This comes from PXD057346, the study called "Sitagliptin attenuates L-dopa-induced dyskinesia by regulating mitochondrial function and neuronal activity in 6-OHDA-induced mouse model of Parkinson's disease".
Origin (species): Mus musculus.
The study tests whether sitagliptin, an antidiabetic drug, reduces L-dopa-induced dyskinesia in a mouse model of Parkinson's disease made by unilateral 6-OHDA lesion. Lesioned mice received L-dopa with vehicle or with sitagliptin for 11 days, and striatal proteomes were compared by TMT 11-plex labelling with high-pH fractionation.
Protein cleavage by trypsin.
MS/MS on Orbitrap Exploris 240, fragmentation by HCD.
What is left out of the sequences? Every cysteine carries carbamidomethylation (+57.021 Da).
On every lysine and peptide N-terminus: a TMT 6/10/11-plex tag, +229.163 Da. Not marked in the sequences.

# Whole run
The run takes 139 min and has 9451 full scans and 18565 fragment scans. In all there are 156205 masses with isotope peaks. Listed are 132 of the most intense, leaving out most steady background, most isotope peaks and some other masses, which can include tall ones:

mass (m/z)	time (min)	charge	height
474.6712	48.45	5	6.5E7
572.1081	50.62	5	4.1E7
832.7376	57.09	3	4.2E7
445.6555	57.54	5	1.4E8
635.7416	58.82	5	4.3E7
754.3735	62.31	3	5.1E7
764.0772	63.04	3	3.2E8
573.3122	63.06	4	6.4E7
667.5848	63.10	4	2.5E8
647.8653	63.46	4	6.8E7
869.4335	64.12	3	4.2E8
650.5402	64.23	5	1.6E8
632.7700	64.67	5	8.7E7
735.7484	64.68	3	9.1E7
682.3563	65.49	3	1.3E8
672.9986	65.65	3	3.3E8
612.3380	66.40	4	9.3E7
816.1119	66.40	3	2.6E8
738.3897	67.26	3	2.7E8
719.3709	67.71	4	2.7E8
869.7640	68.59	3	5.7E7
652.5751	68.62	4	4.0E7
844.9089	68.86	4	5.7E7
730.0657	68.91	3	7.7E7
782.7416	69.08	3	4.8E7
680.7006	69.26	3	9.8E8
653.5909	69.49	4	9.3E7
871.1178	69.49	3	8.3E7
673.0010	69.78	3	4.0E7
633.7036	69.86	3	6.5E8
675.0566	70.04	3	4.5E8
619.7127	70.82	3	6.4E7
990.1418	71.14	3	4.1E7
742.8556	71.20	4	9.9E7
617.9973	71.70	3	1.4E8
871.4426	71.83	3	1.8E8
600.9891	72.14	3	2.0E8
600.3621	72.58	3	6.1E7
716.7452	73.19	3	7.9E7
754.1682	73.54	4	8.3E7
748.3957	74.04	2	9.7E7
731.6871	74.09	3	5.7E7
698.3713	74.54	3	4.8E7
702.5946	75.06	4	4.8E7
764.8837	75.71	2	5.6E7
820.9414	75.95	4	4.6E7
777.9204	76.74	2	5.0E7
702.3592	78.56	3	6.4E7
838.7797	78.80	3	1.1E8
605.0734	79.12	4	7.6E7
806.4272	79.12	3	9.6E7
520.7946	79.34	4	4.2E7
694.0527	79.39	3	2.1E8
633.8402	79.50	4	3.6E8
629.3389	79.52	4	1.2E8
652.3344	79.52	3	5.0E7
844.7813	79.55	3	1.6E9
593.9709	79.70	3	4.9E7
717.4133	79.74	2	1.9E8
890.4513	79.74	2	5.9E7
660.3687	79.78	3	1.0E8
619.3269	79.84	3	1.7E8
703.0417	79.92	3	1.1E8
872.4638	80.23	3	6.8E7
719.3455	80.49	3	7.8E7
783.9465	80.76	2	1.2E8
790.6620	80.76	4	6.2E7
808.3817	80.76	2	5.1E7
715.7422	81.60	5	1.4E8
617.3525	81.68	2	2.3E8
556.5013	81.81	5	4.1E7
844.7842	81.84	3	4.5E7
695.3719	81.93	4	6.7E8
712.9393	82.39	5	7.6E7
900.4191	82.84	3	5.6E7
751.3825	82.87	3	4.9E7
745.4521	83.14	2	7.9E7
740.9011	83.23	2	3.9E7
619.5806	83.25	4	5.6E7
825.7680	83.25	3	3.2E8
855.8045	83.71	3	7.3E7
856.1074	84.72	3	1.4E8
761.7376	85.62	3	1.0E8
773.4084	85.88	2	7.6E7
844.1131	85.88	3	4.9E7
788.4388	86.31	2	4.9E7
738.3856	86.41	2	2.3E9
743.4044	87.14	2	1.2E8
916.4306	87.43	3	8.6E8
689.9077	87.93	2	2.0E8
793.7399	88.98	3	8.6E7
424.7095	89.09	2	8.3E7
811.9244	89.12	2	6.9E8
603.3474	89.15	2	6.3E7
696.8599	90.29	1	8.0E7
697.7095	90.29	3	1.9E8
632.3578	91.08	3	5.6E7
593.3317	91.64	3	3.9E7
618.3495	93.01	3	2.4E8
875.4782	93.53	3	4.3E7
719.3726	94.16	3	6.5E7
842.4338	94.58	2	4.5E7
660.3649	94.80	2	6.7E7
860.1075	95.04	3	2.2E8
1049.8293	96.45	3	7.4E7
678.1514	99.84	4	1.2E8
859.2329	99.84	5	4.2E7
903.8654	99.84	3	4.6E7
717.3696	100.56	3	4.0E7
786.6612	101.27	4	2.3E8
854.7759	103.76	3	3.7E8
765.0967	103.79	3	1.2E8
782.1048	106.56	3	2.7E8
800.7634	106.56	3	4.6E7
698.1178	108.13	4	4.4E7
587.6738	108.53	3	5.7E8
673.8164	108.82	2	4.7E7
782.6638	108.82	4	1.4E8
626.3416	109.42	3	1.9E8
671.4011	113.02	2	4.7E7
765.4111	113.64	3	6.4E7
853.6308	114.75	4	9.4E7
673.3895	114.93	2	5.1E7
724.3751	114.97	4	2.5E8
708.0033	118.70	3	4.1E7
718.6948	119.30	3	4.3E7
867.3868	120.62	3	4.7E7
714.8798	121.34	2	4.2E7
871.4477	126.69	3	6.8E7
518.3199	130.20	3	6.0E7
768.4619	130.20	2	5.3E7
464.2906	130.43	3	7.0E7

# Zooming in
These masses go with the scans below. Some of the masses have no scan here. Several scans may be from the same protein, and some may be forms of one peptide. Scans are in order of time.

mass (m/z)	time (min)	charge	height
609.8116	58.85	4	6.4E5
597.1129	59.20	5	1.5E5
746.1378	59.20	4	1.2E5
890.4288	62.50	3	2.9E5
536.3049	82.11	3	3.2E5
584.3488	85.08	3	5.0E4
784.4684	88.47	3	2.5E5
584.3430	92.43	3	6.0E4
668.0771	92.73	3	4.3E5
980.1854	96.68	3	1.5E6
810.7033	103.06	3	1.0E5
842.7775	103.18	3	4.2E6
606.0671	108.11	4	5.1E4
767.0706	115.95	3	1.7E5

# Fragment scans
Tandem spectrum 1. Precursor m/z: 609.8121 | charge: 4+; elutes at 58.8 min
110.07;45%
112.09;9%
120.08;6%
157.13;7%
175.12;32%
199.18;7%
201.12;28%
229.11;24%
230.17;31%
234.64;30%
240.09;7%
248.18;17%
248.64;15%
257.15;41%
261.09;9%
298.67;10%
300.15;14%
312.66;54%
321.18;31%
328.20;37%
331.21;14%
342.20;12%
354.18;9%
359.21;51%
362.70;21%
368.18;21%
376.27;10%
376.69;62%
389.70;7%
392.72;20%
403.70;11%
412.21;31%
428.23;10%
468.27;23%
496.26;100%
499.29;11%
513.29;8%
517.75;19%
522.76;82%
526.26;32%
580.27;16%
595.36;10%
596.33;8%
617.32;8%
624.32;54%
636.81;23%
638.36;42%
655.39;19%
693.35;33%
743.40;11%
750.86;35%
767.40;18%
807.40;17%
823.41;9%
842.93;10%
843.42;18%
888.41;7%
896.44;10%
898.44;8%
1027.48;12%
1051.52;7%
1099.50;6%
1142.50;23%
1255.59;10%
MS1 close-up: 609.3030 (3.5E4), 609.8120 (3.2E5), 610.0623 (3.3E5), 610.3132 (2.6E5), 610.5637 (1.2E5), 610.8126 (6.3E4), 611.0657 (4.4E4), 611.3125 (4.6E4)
Annotated peaks: 110.07 (imm(H)) | 112.09 (imm(R-NH3)) | 175.12 (y1+) | 201.12 (int LD-CO) | 229.11 (int LD) | 230.17 (tag ion) | 248.64 (b2++) | 261.09 (int ME) | 300.15 (int ALD) | 312.66 (b3++) | 328.20 (y5++) | 331.21 (a1+) | 342.20 (int LDI) | 359.21 (b1+) | 368.18 (b4-NH3++) | 376.69 (b4++) | 392.72 (y6++) | 403.70 (b5-NH3++) | 412.21 (b5++) | 428.23 (y3-NH3+) | 468.27 (a2+) | 496.26 (b2+) | 517.75 (b7-NH3++) | 522.76 (y8++) | 526.26 (b7++) | 580.27 (y9++) | 596.33 (a3+) | 624.32 (b3+) | 636.81 (y10++) | 638.36 (y5-NH3+) | 655.39 (y5+) | 693.35 (y11++) | 750.86 (y12++) | 767.40 (y6-NH3+) | 807.40 (y13++) | 823.41 (b5+) | 842.93 (y14++) | 843.42 (y14++ isotope) | 896.44 (y7-NH3+) | 898.44 (y15-NH3++) | 1027.48 (y8-NH3+) | 1051.52 (b7+) | 1142.50 (y9-NH3+) | 1255.59 (y10-NH3+)
Rank 1: EHQQALDILDMEEPINRR, very high
From: Cell division cycle protein 16 homolog (Cdc16, Q8R349)

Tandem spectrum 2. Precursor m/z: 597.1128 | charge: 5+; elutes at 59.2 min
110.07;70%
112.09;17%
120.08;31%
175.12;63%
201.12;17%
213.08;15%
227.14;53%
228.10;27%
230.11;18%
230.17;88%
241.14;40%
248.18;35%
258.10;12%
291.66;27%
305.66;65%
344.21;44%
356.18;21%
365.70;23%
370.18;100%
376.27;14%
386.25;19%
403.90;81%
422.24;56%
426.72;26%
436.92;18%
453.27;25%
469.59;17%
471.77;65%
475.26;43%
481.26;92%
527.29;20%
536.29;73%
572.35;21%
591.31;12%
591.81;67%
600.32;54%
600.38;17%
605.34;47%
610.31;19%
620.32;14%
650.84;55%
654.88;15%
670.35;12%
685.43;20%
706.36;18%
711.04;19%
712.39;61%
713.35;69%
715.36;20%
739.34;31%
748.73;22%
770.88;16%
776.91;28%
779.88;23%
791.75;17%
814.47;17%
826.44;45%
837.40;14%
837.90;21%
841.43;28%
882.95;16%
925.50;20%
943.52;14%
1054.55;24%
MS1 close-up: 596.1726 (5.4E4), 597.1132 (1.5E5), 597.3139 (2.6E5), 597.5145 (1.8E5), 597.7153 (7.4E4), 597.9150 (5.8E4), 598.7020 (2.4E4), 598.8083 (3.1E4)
Annotated peaks: 110.07 (imm(H)) | 112.09 (imm(R-NH3)) | 175.12 (y1+) | 230.11 (int TQ) | 230.17 (tag ion) | 241.14 (b2++) | 258.10 (int QE) | 305.66 (b3++) | 344.21 (b1+) | 365.70 (y6++) | 370.18 (b4++) | 403.90 (b6+++) | 422.24 (y7++) | 426.72 (b5++) | 436.92 (b7+++) | 453.27 (a2+) | 471.77 (y8++) | 475.26 (b8+++) | 481.26 (b2+) | 527.29 (y9-H2O++) | 536.29 (y9++) | 572.35 (int KVD) | 591.31 (y10-H2O++) | 591.81 (y10-NH3++) | 600.32 (y10++) | 600.38 (int ELK) | 605.34 (b6++) | 610.31 (b3+) | 650.84 (y11++) | 654.88 (b7++) | 685.43 (int LKVD) | 706.36 (y12-H2O++) | 712.39 (b8++) | 713.35 (y6-NH3+) | 715.36 (y12++) | 739.34 (b4+) | 770.88 (y13-H2O++) | 776.91 (b9++) | 779.88 (y13++) | 826.44 (y7-NH3+) | 837.40 (y14++) | 837.90 (y14++ isotope) | 841.43 (b10++) | 882.95 (b11-H2O++) | 925.50 (y8-NH3+) | 1054.55 (y9-NH3+)
Rank 1: NHEELKVDEETQEVLGNLRDR, very high
From: 45 kDa calcium-binding protein (Sdf4, Q61112)

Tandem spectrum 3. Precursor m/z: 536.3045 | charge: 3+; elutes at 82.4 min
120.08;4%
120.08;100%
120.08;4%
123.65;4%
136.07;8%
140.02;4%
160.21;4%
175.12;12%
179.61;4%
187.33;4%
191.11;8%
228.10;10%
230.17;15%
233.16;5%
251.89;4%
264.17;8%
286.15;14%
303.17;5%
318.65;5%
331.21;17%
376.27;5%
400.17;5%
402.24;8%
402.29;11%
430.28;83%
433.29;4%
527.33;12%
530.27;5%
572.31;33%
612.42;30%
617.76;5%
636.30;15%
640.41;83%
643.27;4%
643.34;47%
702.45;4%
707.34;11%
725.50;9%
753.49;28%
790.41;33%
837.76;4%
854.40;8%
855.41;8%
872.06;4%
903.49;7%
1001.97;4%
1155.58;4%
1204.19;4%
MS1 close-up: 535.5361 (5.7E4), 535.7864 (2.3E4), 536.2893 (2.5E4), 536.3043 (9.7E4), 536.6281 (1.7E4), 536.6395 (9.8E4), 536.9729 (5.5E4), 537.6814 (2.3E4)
Annotated peaks: 120.08 (imm(F)) | 175.12 (y1+) | 230.17 (tag ion) | 286.15 (y2-NH3+) | 303.17 (y2+) | 318.65 (y5++) | 331.21 (b1+) | 402.24 (y3+) | 402.29 (a2+) | 430.28 (b2+) | 527.33 (b3+) | 572.31 (y5-CH4SO+) | 612.42 (a4+) | 636.30 (y5+) | 640.41 (b4+) | 643.34 (y6-CH4SO+) | 707.34 (y6+) | 725.50 (a5+) | 753.49 (b5+) | 790.41 (y7-CH4SO+) | 854.40 (y7+) | 855.41 (y7+ isotope) | 903.49 (y8-CH4SO+)
Rank 1: TVPLLFASM(ox)VQR, very high
From: Long-chain fatty acid transport protein 4 (Slc27a4, Q91VE0)

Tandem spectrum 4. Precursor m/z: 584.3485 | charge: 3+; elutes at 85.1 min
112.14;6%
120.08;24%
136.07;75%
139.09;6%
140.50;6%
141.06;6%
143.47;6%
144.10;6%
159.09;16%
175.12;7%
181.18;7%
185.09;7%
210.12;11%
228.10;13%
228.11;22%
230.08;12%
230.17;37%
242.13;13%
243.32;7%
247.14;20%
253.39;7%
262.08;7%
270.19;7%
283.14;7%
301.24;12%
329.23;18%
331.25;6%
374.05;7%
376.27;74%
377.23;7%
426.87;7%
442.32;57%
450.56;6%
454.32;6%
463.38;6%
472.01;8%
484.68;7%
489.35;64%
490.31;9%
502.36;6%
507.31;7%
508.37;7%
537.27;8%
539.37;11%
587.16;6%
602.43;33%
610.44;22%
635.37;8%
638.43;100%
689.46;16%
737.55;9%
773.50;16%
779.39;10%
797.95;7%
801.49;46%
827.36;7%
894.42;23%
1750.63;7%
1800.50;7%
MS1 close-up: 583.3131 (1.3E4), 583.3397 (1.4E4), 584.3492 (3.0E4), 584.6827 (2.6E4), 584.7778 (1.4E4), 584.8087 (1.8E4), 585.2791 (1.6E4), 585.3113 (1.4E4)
Annotated peaks: 136.07 (imm(Y)) | 230.17 (tag ion) | 262.08 (int M(ox)N) | 301.24 (a1+) | 329.23 (b1+) | 376.27 (y1+) | 442.32 (b2+) | 489.35 (y2+) | 539.37 (b3+) | 602.43 (y3+) | 610.44 (a4+) | 638.43 (b4+) | 689.46 (y4+) | 773.50 (a5+) | 801.49 (b5+)
Rank 1: VLPVYM(ox)NSLLK, very high
From: SEC24 homolog D, COPII coat complex component (Sec24d, Q6NXL1)

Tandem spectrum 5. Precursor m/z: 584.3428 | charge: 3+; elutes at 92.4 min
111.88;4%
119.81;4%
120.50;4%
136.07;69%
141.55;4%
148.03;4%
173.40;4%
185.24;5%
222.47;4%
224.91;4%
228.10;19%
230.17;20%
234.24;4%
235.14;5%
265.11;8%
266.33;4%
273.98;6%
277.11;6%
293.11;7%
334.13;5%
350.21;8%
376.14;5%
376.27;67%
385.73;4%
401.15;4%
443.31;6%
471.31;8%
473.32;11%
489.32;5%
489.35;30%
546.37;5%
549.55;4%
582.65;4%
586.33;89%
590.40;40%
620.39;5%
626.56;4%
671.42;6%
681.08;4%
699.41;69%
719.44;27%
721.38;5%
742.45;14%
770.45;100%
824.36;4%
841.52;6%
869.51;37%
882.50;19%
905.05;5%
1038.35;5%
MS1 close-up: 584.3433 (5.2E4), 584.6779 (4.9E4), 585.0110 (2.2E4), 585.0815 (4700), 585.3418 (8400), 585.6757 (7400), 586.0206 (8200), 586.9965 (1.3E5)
Annotated peaks: 136.07 (imm(Y)) | 230.17 (tag ion) | 265.11 (int YE-CO) | 293.11 (int YE) | 376.27 (y1+) | 443.31 (a3+) | 471.31 (b3+) | 489.35 (y2+) | 586.33 (b4+) | 590.40 (y3+) | 671.42 (a5+) | 699.41 (b5+) | 719.44 (y4+) | 742.45 (a6+) | 770.45 (b6+) | 841.52 (a7+) | 869.51 (b7+) | 882.50 (y5+)
Rank 1: AGIDLAVYETLK, very high
From: Mitochondrial adenyl nucleotide antiporter SLC25A25 (Slc25a25, A2ASZ8) (or a close relative)

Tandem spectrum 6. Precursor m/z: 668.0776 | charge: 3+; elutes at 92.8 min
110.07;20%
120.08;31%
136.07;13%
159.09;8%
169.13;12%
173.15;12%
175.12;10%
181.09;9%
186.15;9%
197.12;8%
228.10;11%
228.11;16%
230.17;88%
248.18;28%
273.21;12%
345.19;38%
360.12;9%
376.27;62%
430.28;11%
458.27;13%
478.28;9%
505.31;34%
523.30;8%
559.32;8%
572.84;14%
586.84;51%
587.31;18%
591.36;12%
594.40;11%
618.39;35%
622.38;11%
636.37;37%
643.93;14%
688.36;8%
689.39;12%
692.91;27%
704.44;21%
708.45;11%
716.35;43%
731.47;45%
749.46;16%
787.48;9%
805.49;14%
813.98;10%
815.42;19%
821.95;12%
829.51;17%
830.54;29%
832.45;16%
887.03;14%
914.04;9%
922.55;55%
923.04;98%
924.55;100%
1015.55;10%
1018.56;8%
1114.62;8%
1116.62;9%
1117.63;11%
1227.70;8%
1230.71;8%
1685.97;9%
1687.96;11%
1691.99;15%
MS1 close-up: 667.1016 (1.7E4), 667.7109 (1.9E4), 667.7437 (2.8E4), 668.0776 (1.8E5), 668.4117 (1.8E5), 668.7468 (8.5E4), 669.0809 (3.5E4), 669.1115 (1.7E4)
Annotated peaks: 230.17 (tag ion) | 345.19 (b1+) | 376.27 (y1+) | 430.28 (a2+) | 458.27 (b2+) | 505.31 (y2+) | 559.32 (a3+) | 586.84 (b6++) | 587.31 (b3+) | 594.40 (y6++) | 618.39 (y3+) | 636.37 (b7++) | 643.93 (y7++) | 688.36 (a4+) | 692.91 (b8++) | 708.45 (y8++) | 716.35 (b4+) | 731.47 (y4+) | 749.46 (b9++) | 813.98 (b10++) | 815.42 (b5+) | 829.51 (y10++) | 830.54 (y5+)
Rank 1: DLEEVKVLLEK, very high
From: Calcyclin-binding protein (Cacybp, Q9CXW3)

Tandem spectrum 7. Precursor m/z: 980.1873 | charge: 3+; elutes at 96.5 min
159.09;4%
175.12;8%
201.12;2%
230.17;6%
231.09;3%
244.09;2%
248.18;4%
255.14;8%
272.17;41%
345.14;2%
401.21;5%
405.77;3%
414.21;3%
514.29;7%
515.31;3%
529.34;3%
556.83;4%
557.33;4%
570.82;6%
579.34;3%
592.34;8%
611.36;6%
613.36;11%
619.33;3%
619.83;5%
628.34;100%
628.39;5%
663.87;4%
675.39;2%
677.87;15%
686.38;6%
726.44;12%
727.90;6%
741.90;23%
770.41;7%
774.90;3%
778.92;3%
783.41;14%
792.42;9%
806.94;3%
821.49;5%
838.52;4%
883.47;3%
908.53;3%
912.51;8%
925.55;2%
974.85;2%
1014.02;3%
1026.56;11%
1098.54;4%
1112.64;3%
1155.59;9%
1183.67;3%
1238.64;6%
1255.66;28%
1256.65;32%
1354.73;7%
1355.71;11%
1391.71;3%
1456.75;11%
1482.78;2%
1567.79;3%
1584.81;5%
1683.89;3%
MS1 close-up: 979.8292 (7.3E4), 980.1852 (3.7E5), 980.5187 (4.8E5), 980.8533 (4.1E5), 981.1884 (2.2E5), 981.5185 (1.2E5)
Annotated peaks: 159.09 (imm(W)) | 175.12 (y1+) | 201.12 (int LS) | 230.17 (tag ion) | 231.09 (int TE) | 244.09 (int QD) | 255.14 (y2-NH3+) | 272.17 (y2+) | 345.14 (int TEN) | 401.21 (y3+) | 414.21 (int NWL) | 514.29 (y4+) | 570.82 (b8++) | 611.36 (b3-NH3+) | 613.36 (y5+) | 619.33 (b9-H2O++) | 619.83 (b9-NH3++) | 628.34 (b9++) | 628.39 (b3+) | 677.87 (b10++) | 726.44 (y6+) | 741.90 (b11++) | 783.41 (b12-H2O++) | 792.42 (b12++) | 821.49 (b5-NH3+) | 838.52 (b5+) | 883.47 (b14-H2O++) | 908.53 (b6-NH3+) | 912.51 (y7+) | 925.55 (b6+) | 1014.02 (b16++) | 1026.56 (y8+) | 1098.54 (b17-NH3++) | 1155.59 (y9+) | 1238.64 (b9-NH3+) | 1255.66 (b9+) | 1256.65 (y10+) | 1354.73 (b10+) | 1355.71 (y11+) | 1456.75 (y12+) | 1482.78 (b11+) | 1567.79 (y13-NH3+) | 1584.81 (y13+) | 1683.89 (y14+)
Rank 1: LREPLSSQDVQTVTENWLVLEPR, very high
From: Coiled-coil and C2 domain-containing protein 1B (Cc2d1b, Q8BRN9)

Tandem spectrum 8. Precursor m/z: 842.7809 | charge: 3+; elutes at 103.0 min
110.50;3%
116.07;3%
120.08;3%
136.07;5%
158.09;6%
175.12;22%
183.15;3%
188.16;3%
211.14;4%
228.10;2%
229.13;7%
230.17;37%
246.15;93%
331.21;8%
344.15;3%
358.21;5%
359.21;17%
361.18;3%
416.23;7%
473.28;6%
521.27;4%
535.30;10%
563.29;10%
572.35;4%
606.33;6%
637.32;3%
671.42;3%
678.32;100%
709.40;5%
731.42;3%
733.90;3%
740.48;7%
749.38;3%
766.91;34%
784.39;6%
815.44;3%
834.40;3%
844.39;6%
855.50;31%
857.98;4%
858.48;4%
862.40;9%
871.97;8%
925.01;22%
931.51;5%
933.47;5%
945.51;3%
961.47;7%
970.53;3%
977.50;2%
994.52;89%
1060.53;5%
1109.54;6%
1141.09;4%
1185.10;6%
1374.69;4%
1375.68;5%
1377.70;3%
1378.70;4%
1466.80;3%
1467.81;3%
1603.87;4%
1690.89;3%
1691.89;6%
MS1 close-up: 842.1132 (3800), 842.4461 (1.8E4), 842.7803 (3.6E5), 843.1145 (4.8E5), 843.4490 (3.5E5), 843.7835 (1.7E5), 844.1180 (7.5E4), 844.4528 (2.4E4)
Annotated peaks: 120.08 (imm(F)) | 136.07 (imm(Y)) | 158.09 (y1-NH3+) | 175.12 (y1+) | 183.15 (int PL-CO) | 211.14 (int PL) | 229.13 (y2-NH3+) | 230.17 (tag ion) | 246.15 (y2+) | 331.21 (a1+) | 344.15 (y3-NH3+) | 358.21 (int PLF) | 359.21 (b1+) | 361.18 (y3+) | 416.23 (b2+) | 473.28 (int KD) | 521.27 (int PLFY) | 535.30 (a3+) | 563.29 (b3+) | 572.35 (int VKD) | 637.32 (y5+) | 671.42 (int VVKD) | 678.32 (b4+) | 709.40 (b9++) | 733.90 (y10++) | 740.48 (int PSVVK) | 749.38 (int PLFYLD) | 766.91 (b10++) | 784.39 (y6+) | 815.44 (b11++) | 834.40 (a6+) | 844.39 (b6-H2O+) | 855.50 (int PSVVKD) | 862.40 (b6+) | 871.97 (b12++) | 925.01 (y14++) | 933.47 (a7+) | 945.51 (b13++) | 961.47 (b7+) | 977.50 (y8-NH3+) | 994.52 (y8+) | 1060.53 (b8+) | 1109.54 (y9+) | 1141.09 (b16++) | 1466.80 (y10+) | 1467.81 (y10+ isotope)
Rank 1: EGFDPSVVKDPLFYLDAR, very high
From: Long-chain fatty acid transport protein 4 (Slc27a4, Q91VE0)

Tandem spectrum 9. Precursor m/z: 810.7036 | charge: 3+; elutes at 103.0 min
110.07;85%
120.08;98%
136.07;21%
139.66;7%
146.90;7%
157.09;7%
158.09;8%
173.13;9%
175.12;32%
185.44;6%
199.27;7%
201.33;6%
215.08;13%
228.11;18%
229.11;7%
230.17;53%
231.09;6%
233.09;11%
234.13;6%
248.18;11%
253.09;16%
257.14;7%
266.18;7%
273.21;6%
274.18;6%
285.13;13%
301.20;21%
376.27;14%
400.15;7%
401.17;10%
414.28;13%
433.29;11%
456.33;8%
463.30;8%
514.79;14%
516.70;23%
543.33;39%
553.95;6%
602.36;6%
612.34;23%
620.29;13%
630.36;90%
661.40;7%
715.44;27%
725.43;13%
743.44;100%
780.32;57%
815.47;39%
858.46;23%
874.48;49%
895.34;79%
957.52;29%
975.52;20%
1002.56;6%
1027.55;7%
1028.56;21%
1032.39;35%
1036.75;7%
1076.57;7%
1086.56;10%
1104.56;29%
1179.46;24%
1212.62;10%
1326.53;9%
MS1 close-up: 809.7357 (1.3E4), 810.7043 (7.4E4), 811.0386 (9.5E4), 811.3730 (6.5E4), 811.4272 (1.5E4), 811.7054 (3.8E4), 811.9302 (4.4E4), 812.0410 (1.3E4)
Annotated peaks: 110.07 (imm(H)) | 120.08 (imm(F)) | 158.09 (y1-NH3+) | 175.12 (y1+) | 215.08 (int MT-H2O) | 230.17 (tag ion) | 231.09 (int TE) | 233.09 (int MT) | 253.09 (int HD) | 257.14 (int FH-CO) | 273.21 (a1+) | 285.13 (int FH) | 301.20 (b1+) | 400.15 (int FHD) | 401.17 (y3-NH3+) | 414.28 (b2+) | 516.70 (y8++) | 543.33 (b3+) | 602.36 (a4+) | 612.34 (b4-H2O+) | 620.29 (y5+) | 630.36 (b4+) | 715.44 (a5+) | 725.43 (b5-H2O+) | 743.44 (b5+) | 780.32 (y6+) | 874.48 (b6+) | 895.34 (y7+) | 957.52 (b7-H2O+) | 975.52 (b7+) | 1032.39 (y8+) | 1076.57 (a8+) | 1086.56 (b8-H2O+) | 1104.56 (b8+) | 1179.46 (y9+) | 1326.53 (y10+)
Rank 1: ALESLMTEFFHDCTTNER, very high
From: Exportin-6 (Xpo6, Q924Z6)

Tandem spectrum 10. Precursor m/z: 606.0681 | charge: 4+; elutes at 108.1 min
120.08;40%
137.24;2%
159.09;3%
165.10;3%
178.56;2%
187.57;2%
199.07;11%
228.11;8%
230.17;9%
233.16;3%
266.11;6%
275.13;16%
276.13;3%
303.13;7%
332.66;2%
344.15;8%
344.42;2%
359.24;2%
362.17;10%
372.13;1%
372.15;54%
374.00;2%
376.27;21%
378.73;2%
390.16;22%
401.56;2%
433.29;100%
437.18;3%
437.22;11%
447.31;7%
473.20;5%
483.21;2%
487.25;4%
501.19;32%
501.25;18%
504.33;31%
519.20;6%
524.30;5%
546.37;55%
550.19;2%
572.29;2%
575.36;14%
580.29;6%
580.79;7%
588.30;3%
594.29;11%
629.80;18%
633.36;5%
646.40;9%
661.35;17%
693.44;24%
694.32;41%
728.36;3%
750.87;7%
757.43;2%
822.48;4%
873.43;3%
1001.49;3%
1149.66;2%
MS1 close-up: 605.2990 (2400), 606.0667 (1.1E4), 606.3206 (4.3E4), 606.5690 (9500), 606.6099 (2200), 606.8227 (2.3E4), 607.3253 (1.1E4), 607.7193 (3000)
Annotated peaks: 120.08 (imm(F)) | 159.09 (imm(W)) | 230.17 (tag ion) | 359.24 (y1-NH3+) | 376.27 (y1+) | 437.22 (b5++) | 447.31 (y2+) | 501.25 (b6++) | 504.33 (y3+) | 524.30 (b2+) | 575.36 (y4+) | 594.29 (b7++) | 629.80 (b8++) | 633.36 (a3+) | 646.40 (y5+) | 661.35 (b3+) | 694.32 (b9++) | 750.87 (b10++) | 757.43 (y6-NH3+) | 873.43 (b5+) | 1001.49 (b6+)
Rank 1: FFHPDQWAELFQAAGAK, very high
From: Tissue alpha-L-fucosidase (Fuca1, Q99LJ1)

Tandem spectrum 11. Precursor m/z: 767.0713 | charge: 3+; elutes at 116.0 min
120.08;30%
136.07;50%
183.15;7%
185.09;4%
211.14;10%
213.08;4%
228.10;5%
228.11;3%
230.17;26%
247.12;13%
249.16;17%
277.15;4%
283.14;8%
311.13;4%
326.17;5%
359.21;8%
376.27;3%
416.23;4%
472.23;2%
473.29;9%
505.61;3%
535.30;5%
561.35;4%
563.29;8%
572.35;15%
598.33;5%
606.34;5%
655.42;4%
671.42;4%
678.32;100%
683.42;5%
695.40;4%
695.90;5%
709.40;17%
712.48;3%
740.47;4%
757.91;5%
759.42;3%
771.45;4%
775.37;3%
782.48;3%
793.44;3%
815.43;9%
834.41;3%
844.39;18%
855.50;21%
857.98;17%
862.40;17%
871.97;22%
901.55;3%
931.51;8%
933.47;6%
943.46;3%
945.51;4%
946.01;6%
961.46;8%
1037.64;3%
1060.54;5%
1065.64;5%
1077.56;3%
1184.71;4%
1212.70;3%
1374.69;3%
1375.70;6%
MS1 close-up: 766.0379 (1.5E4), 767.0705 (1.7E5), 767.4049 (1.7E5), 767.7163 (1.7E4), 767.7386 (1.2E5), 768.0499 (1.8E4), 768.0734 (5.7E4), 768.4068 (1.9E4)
Relative to scan 8, the neutral mass is about 227.13 Da lighter. Shared peaks include scan 8's b4+, b6+, b7+, b8+, b9++, b11++, b12++ and b13++.
Annotated peaks: 120.08 (imm(F)) | 136.07 (imm(Y)) | 183.15 (int PL-CO) | 185.09 (int PS) | 211.14 (int PL) | 213.08 (int DP) | 230.17 (tag ion) | 247.12 (y2+) | 249.16 (int YL-CO) | 277.15 (int YL) | 283.14 (int FY-CO) | 311.13 (int FY) | 326.17 (int DPL) | 359.21 (b1+) | 416.23 (b2+) | 473.29 (int KD) | 535.30 (a3+) | 563.29 (b3+) | 572.35 (int VKD) | 671.42 (int VVKD) | 678.32 (b4+) | 683.42 (int KDPL) | 709.40 (b9++) | 740.47 (int PSVVK) | 757.91 (b10-H2O++) | 775.37 (b5+) | 815.43 (b11++) | 834.41 (a6+) | 844.39 (b6-H2O+) | 855.50 (int PSVVKD) | 862.40 (b6+) | 871.97 (b12++) | 933.47 (a7+) | 943.46 (b7-H2O+) | 945.51 (b13++) | 946.01 (b13++ isotope) | 961.46 (b7+) | 1060.54 (b8+)
Rank 1: EGFDPSVVKDPLFYLD, very high
From: Long-chain fatty acid transport protein 4 (Slc27a4, Q91VE0)

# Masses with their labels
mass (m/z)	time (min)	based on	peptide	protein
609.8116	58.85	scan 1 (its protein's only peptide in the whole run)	EHQQALDILDMEEPINRR	Cdc16 (rests on one peptide)
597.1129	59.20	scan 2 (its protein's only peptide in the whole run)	NHEELKVDEETQEVLGNLRDR	Sdf4 (rests on one peptide)
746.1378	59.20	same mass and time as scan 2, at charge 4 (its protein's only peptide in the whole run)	NHEELKVDEETQEVLGNLRDR	Sdf4 (rests on one peptide)
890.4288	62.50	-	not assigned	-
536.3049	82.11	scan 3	TVPLLFASM(ox)VQR	Slc27a4
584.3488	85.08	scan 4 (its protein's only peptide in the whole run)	VLPVYM(ox)NSLLK	Sec24d (rests on one peptide)
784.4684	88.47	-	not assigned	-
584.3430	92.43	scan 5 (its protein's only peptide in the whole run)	AGIDLAVYETLK	Slc25a25 (or a close relative) (rests on one peptide)
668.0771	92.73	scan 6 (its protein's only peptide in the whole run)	DLEEVKVLLEK	Cacybp (rests on one peptide)
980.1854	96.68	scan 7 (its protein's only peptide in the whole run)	LREPLSSQDVQTVTENWLVLEPR	Cc2d1b (rests on one peptide)
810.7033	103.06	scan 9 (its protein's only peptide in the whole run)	ALESLMTEFFHDCTTNER	Xpo6 (rests on one peptide)
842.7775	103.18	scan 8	EGFDPSVVKDPLFYLDAR	Slc27a4
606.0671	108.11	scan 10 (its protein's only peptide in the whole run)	FFHPDQWAELFQAAGAK	Fuca1 (rests on one peptide)
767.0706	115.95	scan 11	EGFDPSVVKDPLFYLD	Slc27a4

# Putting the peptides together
- Scans 3, 8 and 11: 3 peptides of Long-chain fatty acid transport protein 4 (Slc27a4, Q91VE0). These scans cover residues 75-86 and 604-621 of its 643 residues.